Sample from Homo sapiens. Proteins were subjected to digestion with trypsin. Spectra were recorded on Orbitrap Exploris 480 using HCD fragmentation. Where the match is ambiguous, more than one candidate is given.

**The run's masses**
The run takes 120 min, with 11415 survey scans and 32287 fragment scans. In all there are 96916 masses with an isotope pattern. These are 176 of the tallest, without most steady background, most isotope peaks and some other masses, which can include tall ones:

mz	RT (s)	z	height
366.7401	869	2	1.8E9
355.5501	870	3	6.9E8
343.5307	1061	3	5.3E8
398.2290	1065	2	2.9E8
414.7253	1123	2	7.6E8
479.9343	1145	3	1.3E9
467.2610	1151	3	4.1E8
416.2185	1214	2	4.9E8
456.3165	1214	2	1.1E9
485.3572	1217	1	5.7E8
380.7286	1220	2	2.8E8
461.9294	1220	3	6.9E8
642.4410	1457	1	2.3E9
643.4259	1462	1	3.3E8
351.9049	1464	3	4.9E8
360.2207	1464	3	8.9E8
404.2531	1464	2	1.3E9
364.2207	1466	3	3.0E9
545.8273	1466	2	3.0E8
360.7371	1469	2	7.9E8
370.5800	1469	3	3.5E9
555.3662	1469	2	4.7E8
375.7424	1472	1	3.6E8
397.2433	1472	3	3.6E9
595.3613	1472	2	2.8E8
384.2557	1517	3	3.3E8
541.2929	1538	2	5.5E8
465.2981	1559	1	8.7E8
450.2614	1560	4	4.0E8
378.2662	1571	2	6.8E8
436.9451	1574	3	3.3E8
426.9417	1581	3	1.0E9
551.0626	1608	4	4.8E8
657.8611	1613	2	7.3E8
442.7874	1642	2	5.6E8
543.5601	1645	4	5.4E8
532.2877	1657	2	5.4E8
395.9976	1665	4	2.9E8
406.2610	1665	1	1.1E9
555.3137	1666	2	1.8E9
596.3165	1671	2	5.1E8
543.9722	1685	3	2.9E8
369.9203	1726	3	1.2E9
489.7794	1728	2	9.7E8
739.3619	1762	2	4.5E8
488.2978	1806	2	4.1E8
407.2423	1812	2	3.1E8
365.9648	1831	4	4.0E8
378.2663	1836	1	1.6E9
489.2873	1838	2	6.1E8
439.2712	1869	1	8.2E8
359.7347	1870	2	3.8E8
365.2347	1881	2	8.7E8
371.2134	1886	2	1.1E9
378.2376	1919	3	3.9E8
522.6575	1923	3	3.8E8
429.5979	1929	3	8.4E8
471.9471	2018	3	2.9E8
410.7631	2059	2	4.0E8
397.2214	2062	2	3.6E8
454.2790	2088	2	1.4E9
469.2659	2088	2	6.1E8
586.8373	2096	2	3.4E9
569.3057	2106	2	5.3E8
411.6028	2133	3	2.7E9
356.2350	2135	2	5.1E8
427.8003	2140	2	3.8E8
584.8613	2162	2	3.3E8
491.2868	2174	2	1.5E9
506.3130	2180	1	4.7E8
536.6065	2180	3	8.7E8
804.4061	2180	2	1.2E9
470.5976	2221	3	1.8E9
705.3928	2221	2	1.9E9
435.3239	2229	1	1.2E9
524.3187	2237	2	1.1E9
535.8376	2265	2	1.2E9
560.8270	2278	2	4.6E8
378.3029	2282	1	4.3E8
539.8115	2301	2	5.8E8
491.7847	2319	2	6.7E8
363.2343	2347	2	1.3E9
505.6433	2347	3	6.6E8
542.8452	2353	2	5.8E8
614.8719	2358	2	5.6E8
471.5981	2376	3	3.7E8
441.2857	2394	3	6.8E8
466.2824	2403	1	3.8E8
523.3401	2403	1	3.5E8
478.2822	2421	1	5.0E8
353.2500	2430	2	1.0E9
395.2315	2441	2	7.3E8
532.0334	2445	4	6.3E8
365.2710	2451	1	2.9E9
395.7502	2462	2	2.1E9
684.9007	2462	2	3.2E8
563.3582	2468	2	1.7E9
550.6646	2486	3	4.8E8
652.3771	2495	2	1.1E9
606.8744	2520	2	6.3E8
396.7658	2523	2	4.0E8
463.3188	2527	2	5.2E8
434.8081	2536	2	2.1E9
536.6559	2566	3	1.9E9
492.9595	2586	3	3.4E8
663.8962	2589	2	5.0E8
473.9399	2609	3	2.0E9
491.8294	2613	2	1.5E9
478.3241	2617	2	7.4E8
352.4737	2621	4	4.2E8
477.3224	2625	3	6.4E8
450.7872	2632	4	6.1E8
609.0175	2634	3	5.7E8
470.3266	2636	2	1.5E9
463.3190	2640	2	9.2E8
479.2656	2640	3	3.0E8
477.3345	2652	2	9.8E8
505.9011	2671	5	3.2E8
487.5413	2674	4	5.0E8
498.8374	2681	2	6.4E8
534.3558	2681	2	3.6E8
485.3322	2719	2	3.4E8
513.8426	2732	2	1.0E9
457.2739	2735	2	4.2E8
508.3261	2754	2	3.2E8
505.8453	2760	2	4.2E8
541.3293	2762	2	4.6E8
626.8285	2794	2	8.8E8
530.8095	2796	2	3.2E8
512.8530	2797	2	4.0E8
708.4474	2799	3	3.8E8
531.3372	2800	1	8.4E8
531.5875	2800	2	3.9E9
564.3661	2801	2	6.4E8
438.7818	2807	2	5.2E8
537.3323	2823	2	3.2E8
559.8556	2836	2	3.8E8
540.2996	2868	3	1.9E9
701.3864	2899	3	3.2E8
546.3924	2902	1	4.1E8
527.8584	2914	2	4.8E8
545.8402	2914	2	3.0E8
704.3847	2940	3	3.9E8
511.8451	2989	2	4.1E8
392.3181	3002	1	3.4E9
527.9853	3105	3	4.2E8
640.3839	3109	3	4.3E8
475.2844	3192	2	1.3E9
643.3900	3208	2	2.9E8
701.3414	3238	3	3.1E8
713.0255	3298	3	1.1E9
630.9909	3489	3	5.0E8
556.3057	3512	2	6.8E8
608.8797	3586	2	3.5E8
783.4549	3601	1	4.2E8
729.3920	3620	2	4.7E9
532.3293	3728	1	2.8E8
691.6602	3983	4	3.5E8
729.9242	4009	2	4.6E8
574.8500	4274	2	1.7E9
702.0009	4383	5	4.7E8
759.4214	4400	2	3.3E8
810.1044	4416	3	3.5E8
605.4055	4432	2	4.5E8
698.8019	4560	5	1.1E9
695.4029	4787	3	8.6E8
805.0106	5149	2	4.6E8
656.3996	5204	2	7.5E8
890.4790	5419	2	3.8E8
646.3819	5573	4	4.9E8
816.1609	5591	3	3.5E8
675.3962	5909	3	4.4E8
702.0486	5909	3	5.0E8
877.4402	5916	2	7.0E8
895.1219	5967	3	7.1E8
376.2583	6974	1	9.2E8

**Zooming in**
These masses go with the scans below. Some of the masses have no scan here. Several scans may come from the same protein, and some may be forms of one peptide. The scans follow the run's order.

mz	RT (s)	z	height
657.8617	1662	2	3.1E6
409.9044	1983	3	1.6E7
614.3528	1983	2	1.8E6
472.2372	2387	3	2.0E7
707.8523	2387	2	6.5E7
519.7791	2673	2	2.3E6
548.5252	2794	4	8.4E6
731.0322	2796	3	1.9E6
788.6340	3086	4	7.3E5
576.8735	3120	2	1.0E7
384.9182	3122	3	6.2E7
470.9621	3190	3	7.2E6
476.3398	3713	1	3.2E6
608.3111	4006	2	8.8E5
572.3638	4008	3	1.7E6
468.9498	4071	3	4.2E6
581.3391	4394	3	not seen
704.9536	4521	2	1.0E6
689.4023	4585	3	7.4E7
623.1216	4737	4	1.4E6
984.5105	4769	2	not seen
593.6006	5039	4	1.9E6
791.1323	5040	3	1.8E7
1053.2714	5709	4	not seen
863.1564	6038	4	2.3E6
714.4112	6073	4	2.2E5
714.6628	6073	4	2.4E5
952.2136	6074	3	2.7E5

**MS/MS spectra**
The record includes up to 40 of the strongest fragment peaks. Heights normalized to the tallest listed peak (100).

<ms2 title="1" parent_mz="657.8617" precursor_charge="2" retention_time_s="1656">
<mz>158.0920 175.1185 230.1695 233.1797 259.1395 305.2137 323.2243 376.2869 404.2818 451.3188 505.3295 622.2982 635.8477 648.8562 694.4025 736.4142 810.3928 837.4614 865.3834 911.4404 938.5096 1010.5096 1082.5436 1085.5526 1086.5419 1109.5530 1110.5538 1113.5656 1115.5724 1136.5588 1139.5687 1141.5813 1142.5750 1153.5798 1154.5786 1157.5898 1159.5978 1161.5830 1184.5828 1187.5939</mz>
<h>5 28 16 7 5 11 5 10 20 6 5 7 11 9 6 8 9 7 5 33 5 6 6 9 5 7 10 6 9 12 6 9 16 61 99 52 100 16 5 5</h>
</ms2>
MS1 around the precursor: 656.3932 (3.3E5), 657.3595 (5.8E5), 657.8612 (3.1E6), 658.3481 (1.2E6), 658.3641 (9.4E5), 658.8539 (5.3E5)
Best hit: (tmtpro)-VTSGSTTTTR (firm, 99%)
From: Fibrinogen alpha chain (FGA, P02671)
Identified fragments: 158.0920 [y1-NH3], 175.1185 [y1], 259.1395 [y2-NH3], 305.2137 [cleaved tag], 376.2869 [a1], 404.2818 [b1], 505.3295 [b2], 648.8562 [precursor-H2O++], 736.4142 [b5], 810.3928 [y8], 837.4614 [b6], 911.4404 [y9], 938.5096 [b7]

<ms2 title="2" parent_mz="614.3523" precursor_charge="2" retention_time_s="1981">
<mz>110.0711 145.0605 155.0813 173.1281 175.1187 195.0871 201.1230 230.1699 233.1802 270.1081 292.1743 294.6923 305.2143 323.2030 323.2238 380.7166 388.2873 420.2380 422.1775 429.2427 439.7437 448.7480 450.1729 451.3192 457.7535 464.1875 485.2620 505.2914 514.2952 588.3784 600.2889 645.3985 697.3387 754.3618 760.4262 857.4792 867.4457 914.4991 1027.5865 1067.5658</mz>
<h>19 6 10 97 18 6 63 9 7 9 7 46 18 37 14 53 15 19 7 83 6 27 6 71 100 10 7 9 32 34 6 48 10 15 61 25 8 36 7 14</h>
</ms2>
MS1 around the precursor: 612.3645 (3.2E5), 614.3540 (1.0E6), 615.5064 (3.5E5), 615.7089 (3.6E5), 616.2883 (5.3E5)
Best hit: TVIGPDGHK(tmtpro) (firm, 99%)
From: Fibrinogen alpha chain (FGA, P02671)
Identified fragments: 110.0711 [imm(H)], 155.0813 [internal-GP], 173.1281 [a2], 195.0871 [internal-GH], 201.1230 [b2], 270.1081 [internal-GPD], 305.2143 [cleaved tag], 380.7166 [y4++], 420.2380 [y5-H2O++], 429.2427 [y5++], 448.7480 [y6-H2O++], 451.3192 [y1], 457.7535 [y6++], 505.2914 [y7-H2O++], 514.2952 [y7++], 588.3784 [y2], 645.3985 [y3], 760.4262 [y4], 857.4792 [y5], 914.4991 [y6], 1027.5865 [y7]

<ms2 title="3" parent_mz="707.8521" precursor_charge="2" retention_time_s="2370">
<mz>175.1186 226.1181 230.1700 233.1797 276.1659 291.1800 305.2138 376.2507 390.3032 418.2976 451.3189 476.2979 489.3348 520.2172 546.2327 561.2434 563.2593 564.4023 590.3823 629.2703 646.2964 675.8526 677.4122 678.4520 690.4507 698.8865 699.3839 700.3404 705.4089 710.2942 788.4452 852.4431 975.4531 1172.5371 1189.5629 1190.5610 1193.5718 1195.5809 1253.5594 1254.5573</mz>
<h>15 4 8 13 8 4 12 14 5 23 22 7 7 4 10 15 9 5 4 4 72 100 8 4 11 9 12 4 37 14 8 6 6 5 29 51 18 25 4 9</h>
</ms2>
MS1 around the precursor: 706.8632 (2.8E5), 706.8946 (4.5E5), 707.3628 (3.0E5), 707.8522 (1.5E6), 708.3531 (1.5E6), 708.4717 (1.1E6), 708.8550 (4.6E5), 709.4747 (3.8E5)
Best hit: (tmtpro)-ALTDM(ox)PQM(diox)R (good, 90%)
From: Fibrinogen alpha chain (FGA, P02671)
Identified fragments: 175.1186 [y1], 305.2138 [cleaved tag], 376.2507 [b1], 489.3348 [b2], 546.2327 [y4-NH3], 563.2593 [y4], 590.3823 [b3], 646.2964 [y5-CH4SO], 675.8526 [precursor-CH4SO++], 677.4122 [a4], 705.4089 [b4], 710.2942 [y5], 788.4452 [b5-CH4SO], 852.4431 [b5], 975.4531 [y8-CH4SO]

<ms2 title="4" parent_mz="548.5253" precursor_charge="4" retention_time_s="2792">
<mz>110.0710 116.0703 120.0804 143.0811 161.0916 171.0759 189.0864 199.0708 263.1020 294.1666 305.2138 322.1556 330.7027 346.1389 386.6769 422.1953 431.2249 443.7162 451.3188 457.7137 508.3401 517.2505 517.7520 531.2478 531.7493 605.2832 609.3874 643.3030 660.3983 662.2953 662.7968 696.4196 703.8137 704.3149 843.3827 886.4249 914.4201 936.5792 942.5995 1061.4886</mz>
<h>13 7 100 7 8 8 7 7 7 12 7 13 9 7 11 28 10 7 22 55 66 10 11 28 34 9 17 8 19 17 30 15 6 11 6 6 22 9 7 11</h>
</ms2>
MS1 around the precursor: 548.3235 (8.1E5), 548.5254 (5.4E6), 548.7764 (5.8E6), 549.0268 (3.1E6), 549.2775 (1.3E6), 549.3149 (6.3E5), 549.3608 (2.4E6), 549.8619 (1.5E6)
Best hit: HRHPDEAAFFDTASTGK(tmtpro) (firm, 99%)
From: Fibrinogen alpha chain (FGA, P02671)
Identified fragments: 110.0710 [imm(H)], 120.0804 [imm(F)], 143.0811 [internal-AA], 161.0916 [internal-ST-CO], 171.0759 [internal-ST-H2O], 189.0864 [internal-ST], 263.1020 [internal-FD], 294.1666 [b2], 305.2138 [cleaved tag], 322.1556 [b5++], 386.6769 [b6++], 422.1953 [b7++], 431.2249 [b3], 451.3188 [y1], 457.7137 [b8++], 508.3401 [y2], 531.2478 [b9++], 531.7493 [b9++ isotope], 609.3874 [y3], 643.3030 [b5], 662.2953 [b11++], 696.4196 [y4], 703.8137 [b12-H2O++], 704.3149 [b12-H2O++ isotope], 843.3827 [b7], 886.4249 [a8], 914.4201 [b8], 1061.4886 [b9]

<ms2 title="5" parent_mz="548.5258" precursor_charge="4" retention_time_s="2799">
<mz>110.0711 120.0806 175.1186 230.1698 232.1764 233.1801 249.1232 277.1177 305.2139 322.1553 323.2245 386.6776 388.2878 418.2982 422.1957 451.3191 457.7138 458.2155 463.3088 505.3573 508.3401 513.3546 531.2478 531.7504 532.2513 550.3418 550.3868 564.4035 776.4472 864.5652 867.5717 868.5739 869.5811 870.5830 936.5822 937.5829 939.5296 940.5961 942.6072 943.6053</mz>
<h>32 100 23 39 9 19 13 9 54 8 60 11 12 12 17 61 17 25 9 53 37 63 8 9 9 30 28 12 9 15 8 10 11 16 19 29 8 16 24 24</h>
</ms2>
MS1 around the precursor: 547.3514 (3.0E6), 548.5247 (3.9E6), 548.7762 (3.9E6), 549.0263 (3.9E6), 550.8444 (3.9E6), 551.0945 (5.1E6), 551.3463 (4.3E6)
Same precursor as scan 4 and at about the same time. The peaks in common include that scan's b5++, b6++, b7++, b8++, b9++, y1 and y2.
Best hit: HRHPDEAAFFDTASTGK(tmtpro) (good, 90%)
From: Fibrinogen alpha chain (FGA, P02671)
Identified fragments: 110.0711 [imm(H)], 120.0806 [imm(F)], 305.2139 [cleaved tag], 322.1553 [b5++], 386.6776 [b6++], 422.1957 [b7++], 451.3191 [y1], 457.7138 [b8++], 508.3401 [y2], 531.2478 [b9++], 531.7504 [b9++ isotope], 532.2513 [b9++ 2nd isotope]

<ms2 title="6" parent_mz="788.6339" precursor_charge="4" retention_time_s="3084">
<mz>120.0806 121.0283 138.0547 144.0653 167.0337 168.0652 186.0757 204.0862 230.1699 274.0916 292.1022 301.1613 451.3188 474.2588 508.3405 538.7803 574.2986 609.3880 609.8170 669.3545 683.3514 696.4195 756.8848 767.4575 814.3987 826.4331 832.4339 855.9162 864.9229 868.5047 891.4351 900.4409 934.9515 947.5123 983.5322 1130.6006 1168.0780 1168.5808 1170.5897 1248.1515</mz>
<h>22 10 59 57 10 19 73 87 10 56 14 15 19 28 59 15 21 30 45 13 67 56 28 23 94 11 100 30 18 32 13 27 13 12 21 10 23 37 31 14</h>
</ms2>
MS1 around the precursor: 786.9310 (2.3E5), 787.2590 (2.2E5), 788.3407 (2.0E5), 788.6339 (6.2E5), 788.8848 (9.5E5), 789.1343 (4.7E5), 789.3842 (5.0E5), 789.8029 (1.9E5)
Best hit: (tmtpro)-HRHPDEAAFFDTASTGK(tmtpro) plus O-linked sugar of composition HexNAc1Hex1NeuAc1 (+656.228 Da), site not determined (good, 90%)
From: Fibrinogen alpha chain (FGA, P02671)
Identified fragments: 120.0806 [imm(F)], 138.0547 [HexNAc fragment], 144.0653 [HexNAc fragment], 168.0652 [HexNAc-2H2O], 186.0757 [HexNAc-H2O], 204.0862 [HexNAc], 274.0916 [NeuAc-H2O], 292.1022 [NeuAc], 451.3188 [y1], 474.2588 [b5++], 508.3405 [y2], 538.7803 [b6++], 574.2986 [b7++], 609.3880 [y3], 609.8170 [b8++], 683.3514 [b9++], 696.4195 [y4], 756.8848 [b10++], 767.4575 [y5], 814.3987 [b11++], 832.4339 [Y0+++], 855.9162 [b12-H2O++], 864.9229 [b12++], 868.5047 [y6], 891.4351 [b13-H2O++], 900.4409 [b13++], 934.9515 [b14-H2O++], 947.5123 [b5], 983.5322 [y7], 1130.6006 [y8], 1248.1515 [Y0++]

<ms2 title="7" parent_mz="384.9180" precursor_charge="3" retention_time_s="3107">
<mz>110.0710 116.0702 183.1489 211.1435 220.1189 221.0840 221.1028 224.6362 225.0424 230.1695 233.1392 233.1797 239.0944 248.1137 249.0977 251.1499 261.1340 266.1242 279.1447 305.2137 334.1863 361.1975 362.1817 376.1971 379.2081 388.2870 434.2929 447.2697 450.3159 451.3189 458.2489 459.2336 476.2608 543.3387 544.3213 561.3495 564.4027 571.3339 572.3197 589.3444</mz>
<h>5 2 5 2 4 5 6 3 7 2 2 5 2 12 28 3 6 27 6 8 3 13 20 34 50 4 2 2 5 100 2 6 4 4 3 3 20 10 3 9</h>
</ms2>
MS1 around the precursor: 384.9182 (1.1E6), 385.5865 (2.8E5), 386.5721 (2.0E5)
Best hit: QHLPLIK(tmtpro) (firm, 99%)
From: Fibrinogen alpha chain (FGA, P02671)
Identified fragments: 110.0710 [imm(H)], 183.1489 [internal-LP-CO], 211.1435 [internal-LP], 248.1137 [b2-H2O], 249.0977 [b2-NH3], 251.1499 [internal-HL], 266.1242 [b2], 305.2137 [cleaved tag], 361.1975 [b3-H2O], 362.1817 [b3-NH3], 379.2081 [b3], 434.2929 [y1-NH3], 451.3189 [y1], 458.2489 [b4-H2O], 459.2336 [b4-NH3], 476.2608 [b4], 561.3495 [a5], 564.4027 [y2], 571.3339 [b5-H2O], 572.3197 [b5-NH3], 589.3444 [b5]

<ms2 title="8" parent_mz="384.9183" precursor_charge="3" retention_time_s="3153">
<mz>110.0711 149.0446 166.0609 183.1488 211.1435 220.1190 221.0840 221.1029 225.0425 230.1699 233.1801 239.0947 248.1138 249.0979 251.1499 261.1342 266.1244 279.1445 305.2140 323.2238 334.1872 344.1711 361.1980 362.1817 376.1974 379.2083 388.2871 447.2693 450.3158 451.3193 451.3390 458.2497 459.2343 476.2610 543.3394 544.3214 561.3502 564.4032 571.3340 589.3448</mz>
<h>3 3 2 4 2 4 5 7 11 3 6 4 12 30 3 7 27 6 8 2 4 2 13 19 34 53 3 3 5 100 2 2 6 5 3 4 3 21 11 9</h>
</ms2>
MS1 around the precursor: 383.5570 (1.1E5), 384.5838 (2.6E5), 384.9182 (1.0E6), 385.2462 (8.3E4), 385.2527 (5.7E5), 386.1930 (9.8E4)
The same precursor as scan 7. The peaks in common include scan 7's b2, b3, b4, b5, y1 and y2.
Best hit: QHLPLIK(tmtpro) (firm, 99%)
From: Fibrinogen alpha chain (FGA, P02671)
Identified fragments: 110.0711 [imm(H)], 183.1488 [internal-LP-CO], 211.1435 [internal-LP], 248.1138 [b2-H2O], 249.0979 [b2-NH3], 251.1499 [internal-HL], 266.1244 [b2], 305.2140 [cleaved tag], 361.1980 [b3-H2O], 362.1817 [b3-NH3], 379.2083 [b3], 451.3193 [y1], 458.2497 [b4-H2O], 459.2343 [b4-NH3], 476.2610 [b4], 561.3502 [a5], 564.4032 [y2], 571.3340 [b5-H2O], 589.3448 [b5]

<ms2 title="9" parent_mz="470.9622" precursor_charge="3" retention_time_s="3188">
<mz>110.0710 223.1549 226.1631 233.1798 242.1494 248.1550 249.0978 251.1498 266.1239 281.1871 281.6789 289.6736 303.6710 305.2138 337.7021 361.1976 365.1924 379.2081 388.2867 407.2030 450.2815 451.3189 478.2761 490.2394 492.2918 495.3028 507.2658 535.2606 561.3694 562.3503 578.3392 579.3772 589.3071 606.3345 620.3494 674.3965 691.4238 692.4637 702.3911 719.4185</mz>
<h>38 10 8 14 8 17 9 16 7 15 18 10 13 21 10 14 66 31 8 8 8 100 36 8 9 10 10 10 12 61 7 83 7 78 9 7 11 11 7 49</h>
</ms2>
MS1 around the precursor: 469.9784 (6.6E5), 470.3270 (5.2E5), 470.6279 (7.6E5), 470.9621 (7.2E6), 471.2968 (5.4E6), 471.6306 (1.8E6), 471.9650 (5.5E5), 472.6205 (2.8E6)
Best hit: VQHIQLLQK(tmtpro) (firm, 99%)
From: Fibrinogen alpha chain (FGA, P02671)
Identified fragments: 110.0710 [imm(H)], 223.1549 [internal-HI-CO], 226.1631 [y1++], 242.1494 [internal-IQ], 251.1498 [internal-HI], 266.1239 [internal-QH], 281.6789 [y2-NH3++], 303.6710 [b5++], 305.2138 [cleaved tag], 365.1924 [b3], 379.2081 [internal-QHI], 450.2815 [a4], 451.3189 [y1], 478.2761 [b4], 492.2918 [internal-HIQL], 507.2658 [internal-QHIQ], 561.3694 [y2-H2O], 562.3503 [y2-NH3], 578.3392 [a5], 579.3772 [y2], 589.3071 [b5-NH3], 606.3345 [b5], 691.4238 [a6], 692.4637 [y3], 702.3911 [b6-NH3], 719.4185 [b6]

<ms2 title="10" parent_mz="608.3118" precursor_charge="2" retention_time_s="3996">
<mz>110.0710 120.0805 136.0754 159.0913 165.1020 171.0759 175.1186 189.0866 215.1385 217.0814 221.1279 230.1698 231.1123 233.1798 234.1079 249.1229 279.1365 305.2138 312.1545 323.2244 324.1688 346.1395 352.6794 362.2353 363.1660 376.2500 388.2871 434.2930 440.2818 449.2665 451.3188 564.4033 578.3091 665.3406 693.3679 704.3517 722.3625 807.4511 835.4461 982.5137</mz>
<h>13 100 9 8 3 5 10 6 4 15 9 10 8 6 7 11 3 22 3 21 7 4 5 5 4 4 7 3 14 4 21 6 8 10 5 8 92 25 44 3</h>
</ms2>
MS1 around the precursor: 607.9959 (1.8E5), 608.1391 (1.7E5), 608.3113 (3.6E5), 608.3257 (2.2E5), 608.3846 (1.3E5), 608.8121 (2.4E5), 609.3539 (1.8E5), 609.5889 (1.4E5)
Best hit: (tmtpro)-GSESGIFTN (firm, 99%)
From: Fibrinogen alpha chain (FGA, P02671)
Identified fragments: 120.0805 [imm(F)], 217.0814 [y2-NH3], 221.1279 [internal-FT-CO], 231.1123 [internal-FT-H2O], 234.1079 [y2], 249.1229 [internal-FT], 305.2138 [cleaved tag], 362.2353 [b1], 363.1660 [y3-H2O], 449.2665 [b2], 578.3091 [b3], 665.3406 [b4], 704.3517 [b5-H2O], 722.3625 [b5], 807.4511 [a6], 835.4461 [b6], 982.5137 [b7]

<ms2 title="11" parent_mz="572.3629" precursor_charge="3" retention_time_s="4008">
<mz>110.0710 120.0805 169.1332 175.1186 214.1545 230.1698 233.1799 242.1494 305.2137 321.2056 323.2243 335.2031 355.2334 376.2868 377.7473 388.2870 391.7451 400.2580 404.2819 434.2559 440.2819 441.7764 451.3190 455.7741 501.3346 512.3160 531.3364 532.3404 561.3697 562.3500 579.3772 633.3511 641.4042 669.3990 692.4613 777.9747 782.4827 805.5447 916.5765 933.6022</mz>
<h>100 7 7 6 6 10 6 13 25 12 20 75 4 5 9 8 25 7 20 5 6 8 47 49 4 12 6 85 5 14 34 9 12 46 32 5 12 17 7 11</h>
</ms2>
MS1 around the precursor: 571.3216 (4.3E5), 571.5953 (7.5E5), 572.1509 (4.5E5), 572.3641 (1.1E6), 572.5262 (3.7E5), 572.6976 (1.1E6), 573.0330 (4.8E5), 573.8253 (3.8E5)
Relative to scan 9, the neutral mass is about 304.20 Da heavier. The peaks in common include that scan's y1, y2 and y3. Shifted by that mass, divided by the ion's charge: that scan's b3 to 669.3990, b4 to 782.4827, b5++ to 455.7741.
Best hit: (tmtpro)-VQHIQLLQK(tmtpro) (firm, 99%)
From: Fibrinogen alpha chain (FGA, P02671)
Identified fragments: 110.0710 [imm(H)], 214.1545 [internal-IQ-CO], 242.1494 [internal-IQ], 305.2137 [cleaved tag], 335.2031 [b3++], 355.2334 [internal-IQL], 376.2868 [a1], 391.7451 [b4++], 404.2819 [b1], 451.3190 [y1], 455.7741 [b5++], 512.3160 [b6++], 532.3404 [b2], 561.3697 [y2-H2O], 562.3500 [y2-NH3], 579.3772 [y2], 641.4042 [a3], 669.3990 [b3], 692.4613 [y3], 782.4827 [b4], 805.5447 [y4], 916.5765 [y5-NH3], 933.6022 [y5]

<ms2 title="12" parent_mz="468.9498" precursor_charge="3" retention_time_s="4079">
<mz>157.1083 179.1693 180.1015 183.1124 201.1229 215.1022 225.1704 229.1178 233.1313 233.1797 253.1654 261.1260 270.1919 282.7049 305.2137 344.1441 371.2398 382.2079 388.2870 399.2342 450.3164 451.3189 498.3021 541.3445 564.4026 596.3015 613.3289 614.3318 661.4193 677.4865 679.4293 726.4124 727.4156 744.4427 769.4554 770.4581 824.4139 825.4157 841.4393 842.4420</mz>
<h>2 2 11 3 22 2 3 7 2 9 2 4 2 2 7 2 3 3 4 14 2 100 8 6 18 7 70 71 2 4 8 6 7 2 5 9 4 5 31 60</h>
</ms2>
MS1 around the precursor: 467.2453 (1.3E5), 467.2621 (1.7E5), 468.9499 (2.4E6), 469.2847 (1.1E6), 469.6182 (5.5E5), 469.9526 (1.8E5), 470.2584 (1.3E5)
Best hit: RLEVDIDIK(tmtpro) (firm, 99%)
From: Fibrinogen alpha chain (FGA, P02671)
Identified fragments: 201.1229 [internal-EV-CO], 215.1022 [internal-VD], 229.1178 [internal-EV], 253.1654 [b2-NH3], 270.1919 [b2], 282.7049 [y2++], 305.2137 [cleaved tag], 344.1441 [internal-EVD], 371.2398 [a3], 382.2079 [b3-NH3], 399.2342 [b3], 451.3189 [y1], 498.3021 [b4], 564.4026 [y2], 596.3015 [b5-NH3], 613.3289 [b5], 661.4193 [y3-H2O], 679.4293 [y3], 726.4124 [b6], 824.4139 [b7-NH3], 841.4393 [b7]

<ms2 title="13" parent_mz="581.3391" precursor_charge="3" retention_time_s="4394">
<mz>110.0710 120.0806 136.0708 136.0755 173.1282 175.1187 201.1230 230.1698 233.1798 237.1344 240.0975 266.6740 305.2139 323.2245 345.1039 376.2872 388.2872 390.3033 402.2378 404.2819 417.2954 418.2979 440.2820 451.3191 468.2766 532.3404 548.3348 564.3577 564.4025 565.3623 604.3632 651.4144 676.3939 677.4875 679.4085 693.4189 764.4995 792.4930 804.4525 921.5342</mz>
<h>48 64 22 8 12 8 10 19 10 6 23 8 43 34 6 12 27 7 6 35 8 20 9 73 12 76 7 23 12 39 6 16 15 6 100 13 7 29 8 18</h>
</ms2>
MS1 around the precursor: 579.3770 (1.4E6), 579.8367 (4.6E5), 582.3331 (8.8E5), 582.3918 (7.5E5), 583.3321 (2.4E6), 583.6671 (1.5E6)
Best hit: (tmtpro)-VQFLEQQNK(tmtpro) (firm, 99%)
From: Keratin, type II cytoskeletal 4 (KRT4, P19013) (or a close relative), a common contaminant
Identified fragments: 120.0806 [imm(F)], 305.2139 [cleaved tag], 376.2872 [a1], 404.2819 [b1], 451.3191 [y1], 532.3404 [b2], 548.3348 [y2-NH3], 565.3623 [y2], 651.4144 [a3], 676.3939 [y3-NH3], 679.4085 [b3], 693.4189 [y3], 764.4995 [a4], 792.4930 [b4], 804.4525 [y4-NH3], 921.5342 [b5]

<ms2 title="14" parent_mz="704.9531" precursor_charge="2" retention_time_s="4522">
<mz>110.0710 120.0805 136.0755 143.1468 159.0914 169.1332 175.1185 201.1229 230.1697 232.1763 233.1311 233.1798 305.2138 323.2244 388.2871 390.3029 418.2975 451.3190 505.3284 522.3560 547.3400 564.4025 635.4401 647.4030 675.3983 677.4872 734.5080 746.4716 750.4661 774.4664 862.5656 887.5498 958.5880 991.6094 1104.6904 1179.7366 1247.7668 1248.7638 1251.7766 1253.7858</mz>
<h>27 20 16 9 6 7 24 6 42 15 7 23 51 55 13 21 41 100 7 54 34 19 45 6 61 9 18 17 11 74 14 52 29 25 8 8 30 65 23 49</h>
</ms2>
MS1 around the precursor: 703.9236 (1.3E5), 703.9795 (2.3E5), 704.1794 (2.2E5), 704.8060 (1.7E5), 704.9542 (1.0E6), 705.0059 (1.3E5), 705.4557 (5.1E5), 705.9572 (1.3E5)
Best hit: (tmtpro)-LEQVIAK(tmtpro) (good, 95%)
From: Fibrinogen alpha chain (FGA, P02671) (or a close relative)
Identified fragments: 305.2138 [cleaved tag], 390.3029 [a1], 418.2975 [b1], 451.3190 [y1], 505.3284 [y2-NH3], 522.3560 [y2], 547.3400 [b2], 635.4401 [y3], 647.4030 [a3], 675.3983 [b3], 734.5080 [y4], 746.4716 [a4], 774.4664 [b4], 862.5656 [y5], 887.5498 [b5], 958.5880 [b6], 991.6094 [y6]

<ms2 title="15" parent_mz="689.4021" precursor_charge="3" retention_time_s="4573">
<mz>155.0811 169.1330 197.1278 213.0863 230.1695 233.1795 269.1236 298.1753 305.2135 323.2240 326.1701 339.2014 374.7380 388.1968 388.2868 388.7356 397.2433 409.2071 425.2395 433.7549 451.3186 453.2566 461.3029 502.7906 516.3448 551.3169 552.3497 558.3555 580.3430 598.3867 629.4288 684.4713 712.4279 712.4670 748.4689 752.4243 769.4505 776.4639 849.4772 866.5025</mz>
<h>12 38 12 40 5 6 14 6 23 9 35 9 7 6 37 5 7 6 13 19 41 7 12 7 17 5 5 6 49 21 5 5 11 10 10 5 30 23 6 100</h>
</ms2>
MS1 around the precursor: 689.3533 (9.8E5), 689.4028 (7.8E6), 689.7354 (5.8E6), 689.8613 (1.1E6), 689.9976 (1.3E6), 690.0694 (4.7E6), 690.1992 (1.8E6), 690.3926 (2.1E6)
Best hit: M(ox)K(tmtpro)PVPDLVPGNFK(tmtpro) (firm, 98%)
From: Fibrinogen alpha chain (FGA, P02671)
Identified fragments: 155.0811 [internal-PG], 169.1330 [internal-PV-CO], 197.1278 [internal-PV], 213.0863 [internal-PD], 269.1236 [internal-PGN], 305.2135 [cleaved tag], 326.1701 [internal-PDL], 339.2014 [b3++], 388.7356 [b4++], 409.2071 [internal-PVPD], 425.2395 [y5-NH3++], 433.7549 [y5++], 451.3186 [y1], 516.3448 [b2-CH4SO], 551.3169 [b7++], 552.3497 [a2], 580.3430 [b2], 598.3867 [y2], 629.4288 [internal-K(tmtpro)PV], 712.4279 [y3], 712.4670 [b4-CH4SO], 748.4689 [a4], 752.4243 [y4-NH3], 769.4505 [y4], 776.4639 [b4], 849.4772 [y5-NH3], 866.5025 [y5]

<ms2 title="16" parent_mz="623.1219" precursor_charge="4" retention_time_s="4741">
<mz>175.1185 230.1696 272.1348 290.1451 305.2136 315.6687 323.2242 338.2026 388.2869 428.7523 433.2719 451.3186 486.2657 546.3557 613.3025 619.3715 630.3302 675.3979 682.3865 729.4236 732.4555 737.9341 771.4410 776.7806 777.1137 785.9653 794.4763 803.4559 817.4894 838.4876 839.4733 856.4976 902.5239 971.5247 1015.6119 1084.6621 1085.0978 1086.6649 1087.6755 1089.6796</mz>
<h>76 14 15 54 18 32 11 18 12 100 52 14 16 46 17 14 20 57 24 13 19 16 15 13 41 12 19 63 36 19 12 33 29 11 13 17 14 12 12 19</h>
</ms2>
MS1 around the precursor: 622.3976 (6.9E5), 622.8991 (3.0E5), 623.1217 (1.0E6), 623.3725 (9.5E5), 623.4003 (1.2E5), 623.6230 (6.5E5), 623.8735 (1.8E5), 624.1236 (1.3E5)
Best hit: (tmtpro)-QLEQVIAK(tmtpro)DLLPSRDR (firm, 99%)
From: Fibrinogen alpha chain (FGA, P02671)
Identified fragments: 175.1185 [y1], 272.1348 [y2-H2O], 290.1451 [y2], 305.2136 [cleaved tag], 315.6687 [y5++], 428.7523 [y7++], 433.2719 [b1], 486.2657 [y8++], 546.3557 [b2], 613.3025 [y5-NH3], 619.3715 [internal-AK(tmtpro)D], 630.3302 [y5], 675.3979 [b3], 729.4236 [y10-NH3++], 732.4555 [internal-IAK(tmtpro)D], 737.9341 [y10++], 785.9653 [y11-NH3++], 794.4763 [y11++], 803.4559 [b4], 817.4894 [b9++], 838.4876 [y7-H2O], 839.4733 [y7-NH3], 856.4976 [y7], 902.5239 [b5], 971.5247 [y8], 1015.6119 [b6]

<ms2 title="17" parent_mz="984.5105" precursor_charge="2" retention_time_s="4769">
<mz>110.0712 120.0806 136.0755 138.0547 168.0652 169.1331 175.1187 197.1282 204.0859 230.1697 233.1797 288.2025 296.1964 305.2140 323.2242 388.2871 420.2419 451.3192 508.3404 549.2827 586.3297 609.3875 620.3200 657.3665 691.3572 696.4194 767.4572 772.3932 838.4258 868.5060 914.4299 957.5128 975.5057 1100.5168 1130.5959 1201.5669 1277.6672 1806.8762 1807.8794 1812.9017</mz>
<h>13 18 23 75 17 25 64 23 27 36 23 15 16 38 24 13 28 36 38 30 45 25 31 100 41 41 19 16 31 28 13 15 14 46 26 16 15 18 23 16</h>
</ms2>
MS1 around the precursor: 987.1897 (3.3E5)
Relative to scan 4, this peptide measures about 223.07 Da lighter. Shared peaks include scan 4's y1, y2, y3 and y4. Shifted by that mass: that scan's b5 to 420.2419 (b1 here), b7 to 620.3200 (b3 here), b8 to 691.3572 (b4 here), b9 to 838.4258 (b5 here).
Best hit: (tmtpro)-DEAAFFDTASTGK(tmtpro) (firm, 99%)
From: Fibrinogen alpha chain (FGA, P02671)
Identified fragments: 120.0806 [imm(F)], 305.2140 [cleaved tag], 420.2419 [b1], 451.3192 [y1], 508.3404 [y2], 549.2827 [b2], 609.3875 [y3], 620.3200 [b3], 691.3572 [b4], 696.4194 [y4], 767.4572 [y5], 838.4258 [b5], 868.5060 [y6], 975.5057 [precursor-H2O++], 1100.5168 [b7], 1130.5959 [y8], 1201.5669 [b8], 1277.6672 [y9]

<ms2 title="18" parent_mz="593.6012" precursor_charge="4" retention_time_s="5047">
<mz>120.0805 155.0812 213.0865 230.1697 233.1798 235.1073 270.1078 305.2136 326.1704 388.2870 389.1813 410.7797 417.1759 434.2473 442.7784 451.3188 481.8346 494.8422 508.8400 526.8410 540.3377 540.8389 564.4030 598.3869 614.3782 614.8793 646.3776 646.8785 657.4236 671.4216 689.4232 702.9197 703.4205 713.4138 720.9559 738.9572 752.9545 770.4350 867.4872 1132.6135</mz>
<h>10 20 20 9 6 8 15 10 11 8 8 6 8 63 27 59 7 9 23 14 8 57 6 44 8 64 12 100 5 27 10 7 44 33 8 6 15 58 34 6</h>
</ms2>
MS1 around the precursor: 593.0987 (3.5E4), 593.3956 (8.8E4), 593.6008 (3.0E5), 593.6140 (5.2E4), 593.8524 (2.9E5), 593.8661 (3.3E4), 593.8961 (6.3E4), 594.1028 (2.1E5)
Best hit: (tmtpro)-M(ox)K(tmtpro)PVPDLVPGN(deam)FK(tmtpro) (firm, 98%)
From: Fibrinogen alpha chain (FGA, P02671)
Identified fragments: 120.0805 [imm(F)], 155.0812 [internal-PG], 213.0865 [internal-PD], 270.1078 [internal-PGN(deam)], 305.2136 [cleaved tag], 326.1704 [internal-PDL], 417.1759 [internal-PGN(deam)F], 434.2473 [y5++], 442.7784 [b2++], 451.3188 [y1], 540.8389 [b4++], 598.3869 [y2], 646.8785 [b6++], 703.4205 [b7++], 713.4138 [y3], 752.9545 [b8++], 770.4350 [y4], 867.4872 [y5]

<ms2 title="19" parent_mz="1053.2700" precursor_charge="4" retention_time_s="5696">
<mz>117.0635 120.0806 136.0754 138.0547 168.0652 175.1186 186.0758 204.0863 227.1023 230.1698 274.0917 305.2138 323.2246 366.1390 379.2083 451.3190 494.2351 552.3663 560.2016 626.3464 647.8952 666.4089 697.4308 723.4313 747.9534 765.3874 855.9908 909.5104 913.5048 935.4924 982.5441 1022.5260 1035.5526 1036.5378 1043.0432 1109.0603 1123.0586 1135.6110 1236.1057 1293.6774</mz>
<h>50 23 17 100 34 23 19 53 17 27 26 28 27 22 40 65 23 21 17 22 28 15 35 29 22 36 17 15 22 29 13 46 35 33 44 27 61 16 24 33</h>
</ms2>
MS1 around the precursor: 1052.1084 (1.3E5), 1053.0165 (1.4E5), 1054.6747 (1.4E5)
Best hit: (tmtpro)-EVTK(tmtpro)EVVTSEDGSDC(cam)PEAM(ox)DLGTLSGIGTLDGFR (good, 90%)
From: Fibrinogen alpha chain (FGA, P02671)
Identified fragments: 120.0806 [imm(F)], 175.1186 [y1], 227.1023 [internal-PE], 305.2138 [cleaved tag], 379.2083 [y3], 494.2351 [y4], 560.2016 [internal-PEAM(ox)D], 647.8952 [b6++], 697.4308 [b7++], 747.9534 [b8++], 765.3874 [y7], 855.9908 [b10++], 913.5048 [b11++], 935.4924 [y9], 1022.5260 [y10], 1043.0432 [b14++], 1123.0586 [b15++], 1135.6110 [y11], 1236.1057 [b17++], 1293.6774 [y13]

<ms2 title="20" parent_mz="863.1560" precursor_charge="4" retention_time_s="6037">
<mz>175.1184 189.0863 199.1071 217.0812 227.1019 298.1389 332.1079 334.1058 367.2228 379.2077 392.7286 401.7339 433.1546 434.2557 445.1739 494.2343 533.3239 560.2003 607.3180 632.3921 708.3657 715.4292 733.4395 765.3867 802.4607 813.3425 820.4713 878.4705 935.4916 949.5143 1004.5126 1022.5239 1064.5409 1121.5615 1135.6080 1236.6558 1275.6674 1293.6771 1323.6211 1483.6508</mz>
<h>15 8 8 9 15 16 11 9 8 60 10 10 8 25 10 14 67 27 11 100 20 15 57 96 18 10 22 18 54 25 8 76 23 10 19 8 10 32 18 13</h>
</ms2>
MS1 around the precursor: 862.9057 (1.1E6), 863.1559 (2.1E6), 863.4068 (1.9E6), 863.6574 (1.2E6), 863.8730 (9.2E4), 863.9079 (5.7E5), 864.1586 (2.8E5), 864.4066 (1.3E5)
Best hit: (tmtpro)-EVVTSEDGSDC(cam)PEAM(ox)DLGTLSGIGTLDGFR at M+1 (fair, 70%); else (tmtpro)-EVVTSEDGSDC(cam)P(ox)EAMDLGTLSGIGTLDGFR at M+1 (speculative, 25%)
Localization is not certain.
From: Fibrinogen alpha chain (FGA, P02671)
Identified fragments, assuming the first: 175.1184 [y1], 189.0863 [internal-TS], 199.1071 [internal-PE-CO], 217.0812 [internal-SE], 227.1019 [internal-PE], 298.1389 [internal-PEA], 332.1079 [internal-SED], 334.1058 [internal-AM(ox)D], 379.2077 [y3], 433.1546 [internal-TSED], 434.2557 [b1], 445.1739 [internal-PEAM(ox)], 494.2343 [y4], 533.3239 [b2], 560.2003 [internal-PEAM(ox)D], 607.3180 [y5], 632.3921 [b3], 708.3657 [y6], 715.4292 [b4-H2O], 733.4395 [b4], 765.3867 [y7], 802.4607 [b5-H2O], 820.4713 [b5], 878.4705 [y8], 935.4916 [y9], 949.5143 [b6], 1004.5126 [y10-H2O], 1022.5239 [y10], 1064.5409 [b7], 1121.5615 [b8], 1135.6080 [y11], 1236.6558 [y12], 1275.6674 [y13-H2O], 1293.6771 [y13], 1323.6211 [b10], 1483.6508 [b11]

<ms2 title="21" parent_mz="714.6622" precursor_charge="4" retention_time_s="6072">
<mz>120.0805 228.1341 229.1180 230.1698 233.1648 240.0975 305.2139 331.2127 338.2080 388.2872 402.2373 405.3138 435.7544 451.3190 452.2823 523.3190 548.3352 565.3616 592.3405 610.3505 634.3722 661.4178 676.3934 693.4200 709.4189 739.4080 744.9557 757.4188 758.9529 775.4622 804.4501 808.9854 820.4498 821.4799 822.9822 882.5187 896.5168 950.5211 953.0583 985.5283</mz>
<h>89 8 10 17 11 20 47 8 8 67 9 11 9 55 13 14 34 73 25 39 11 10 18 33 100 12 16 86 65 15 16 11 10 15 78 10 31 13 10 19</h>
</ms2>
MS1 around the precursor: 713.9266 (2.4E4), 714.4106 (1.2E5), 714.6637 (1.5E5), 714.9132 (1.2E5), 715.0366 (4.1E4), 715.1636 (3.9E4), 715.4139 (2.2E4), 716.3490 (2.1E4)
Best hit: (tmtpro)-FASFIDK(tmtpro)VQFLEQQNK(tmtpro) at M+1 (firm, 99%)
From: Keratin, type II cytoskeletal 4 (KRT4, P19013) (or a close relative), a common contaminant
Identified fragments: 120.0805 [imm(F)], 228.1341 [internal-VQ], 229.1180 [internal-ID], 305.2139 [cleaved tag], 451.3190 [y1], 452.2823 [b1], 523.3190 [b2], 548.3352 [y2-NH3], 565.3616 [y2], 592.3405 [b3-H2O], 610.3505 [b3], 661.4178 [internal-IDK(tmtpro)], 676.3934 [y3-NH3], 693.4200 [y3], 709.4189 [b7++], 739.4080 [b4-H2O], 757.4188 [b4], 758.9529 [b8++], 775.4622 [internal-DK(tmtpro)VQ], 804.4501 [y4-NH3], 821.4799 [y4], 822.9822 [b9++], 896.5168 [b10++], 950.5211 [y5], 953.0583 [b11++], 985.5283 [b6]

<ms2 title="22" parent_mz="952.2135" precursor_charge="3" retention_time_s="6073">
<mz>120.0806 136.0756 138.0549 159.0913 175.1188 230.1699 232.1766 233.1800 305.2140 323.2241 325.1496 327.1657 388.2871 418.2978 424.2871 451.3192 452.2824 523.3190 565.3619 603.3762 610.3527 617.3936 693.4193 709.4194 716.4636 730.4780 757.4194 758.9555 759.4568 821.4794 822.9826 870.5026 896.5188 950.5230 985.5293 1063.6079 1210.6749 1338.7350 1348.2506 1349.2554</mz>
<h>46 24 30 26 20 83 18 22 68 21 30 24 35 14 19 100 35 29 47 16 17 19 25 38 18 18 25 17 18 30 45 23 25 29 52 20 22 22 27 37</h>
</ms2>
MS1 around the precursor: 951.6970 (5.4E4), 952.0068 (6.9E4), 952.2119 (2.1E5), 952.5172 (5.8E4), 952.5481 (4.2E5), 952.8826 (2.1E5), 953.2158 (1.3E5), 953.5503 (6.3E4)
Compared with scan 13, this peptide measures about 1112.62 Da heavier. Shared peaks include scan 13's y1, y2 and y3.
Best hit: (tmtpro)-FASFIDK(tmtpro)VQFLEQQNK(tmtpro) (firm, 99%)
From: Keratin, type II cytoskeletal 4 (KRT4, P19013) (or a close relative), a common contaminant
Identified fragments: 120.0806 [imm(F)], 305.2140 [cleaved tag], 424.2871 [a1], 451.3192 [y1], 452.2824 [b1], 523.3190 [b2], 565.3619 [y2], 610.3527 [b3], 693.4193 [y3], 709.4194 [b7++], 757.4194 [b4], 758.9555 [b8++], 759.4568 [b8++ isotope], 821.4794 [y4], 822.9826 [b9++], 870.5026 [b5], 896.5188 [b10++], 950.5230 [y5], 985.5293 [b6], 1063.6079 [y6], 1210.6749 [y7], 1338.7350 [y8]

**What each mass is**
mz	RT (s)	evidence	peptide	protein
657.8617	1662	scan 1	(tmtpro)-VTSGSTTTTR	FGA
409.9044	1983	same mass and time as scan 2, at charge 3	TVIGPDGHK(tmtpro)	FGA
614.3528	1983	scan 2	TVIGPDGHK(tmtpro)	FGA
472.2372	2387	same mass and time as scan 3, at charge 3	(tmtpro)-ALTDM(ox)PQM(diox)R	FGA
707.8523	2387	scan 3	(tmtpro)-ALTDM(ox)PQM(diox)R	FGA
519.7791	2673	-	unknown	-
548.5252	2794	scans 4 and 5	HRHPDEAAFFDTASTGK(tmtpro)	FGA
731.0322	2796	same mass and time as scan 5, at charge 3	HRHPDEAAFFDTASTGK(tmtpro)	FGA
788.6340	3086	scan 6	(tmtpro)-HRHPDEAAFFDTASTGK(tmtpro) with O-linked sugar of composition HexNAc1Hex1NeuAc1 (+656.228 Da) (unlocalised)	FGA
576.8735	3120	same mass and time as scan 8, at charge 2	QHLPLIK(tmtpro)	FGA
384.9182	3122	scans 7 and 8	QHLPLIK(tmtpro)	FGA
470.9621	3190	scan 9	VQHIQLLQK(tmtpro)	FGA
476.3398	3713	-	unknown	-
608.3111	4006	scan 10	(tmtpro)-GSESGIFTN	FGA
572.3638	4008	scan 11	(tmtpro)-VQHIQLLQK(tmtpro)	FGA
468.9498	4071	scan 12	RLEVDIDIK(tmtpro)	FGA
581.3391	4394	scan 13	(tmtpro)-VQFLEQQNK(tmtpro)	KRT4 (or a close relative), a contaminant
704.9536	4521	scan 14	(tmtpro)-LEQVIAK(tmtpro)	FGA (or a close relative)
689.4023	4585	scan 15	M(ox)K(tmtpro)PVPDLVPGNFK(tmtpro)	FGA
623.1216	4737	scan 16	(tmtpro)-QLEQVIAK(tmtpro)DLLPSRDR	FGA
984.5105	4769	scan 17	(tmtpro)-DEAAFFDTASTGK(tmtpro)	FGA
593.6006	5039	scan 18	(tmtpro)-M(ox)K(tmtpro)PVPDLVPGN(deam)FK(tmtpro)	FGA
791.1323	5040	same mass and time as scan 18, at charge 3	(tmtpro)-M(ox)K(tmtpro)PVPDLVPGN(deam)FK(tmtpro)	FGA
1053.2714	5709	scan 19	(tmtpro)-EVTK(tmtpro)EVVTSEDGSDC(cam)PEAM(ox)DLGTLSGIGTLDGFR	FGA
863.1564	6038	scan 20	(tmtpro)-EVVTSEDGSDC(cam)PEAM(ox)DLGTLSGIGTLDGFR at M+1 (site uncertain)	FGA
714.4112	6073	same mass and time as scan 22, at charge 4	(tmtpro)-FASFIDK(tmtpro)VQFLEQQNK(tmtpro)	KRT4 (or a close relative), a contaminant
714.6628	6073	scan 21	(tmtpro)-FASFIDK(tmtpro)VQFLEQQNK(tmtpro) at M+1	KRT4 (or a close relative), a contaminant
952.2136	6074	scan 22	(tmtpro)-FASFIDK(tmtpro)VQFLEQQNK(tmtpro)	KRT4 (or a close relative), a contaminant

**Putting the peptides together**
- Scans 1, 2, 3, 4, 5, 6, 7, 8, 9, 10, 11, 12, 14, 15, 16, 17, 18, 19 and 20: 14 peptides of Fibrinogen alpha chain (FGA, P02671). These scans cover residues 149-157, 168-176, 203-238, 250-258, 449-458, 468-527 and 548-556 of its 866 residues. 1 of the peptides could also come from a close relative.
- Scans 13, 21 and 22: 2 peptides of Keratin, type II cytoskeletal 4 (KRT4, P19013), a common contaminant. These scans cover residues 148-163 of its 520 residues.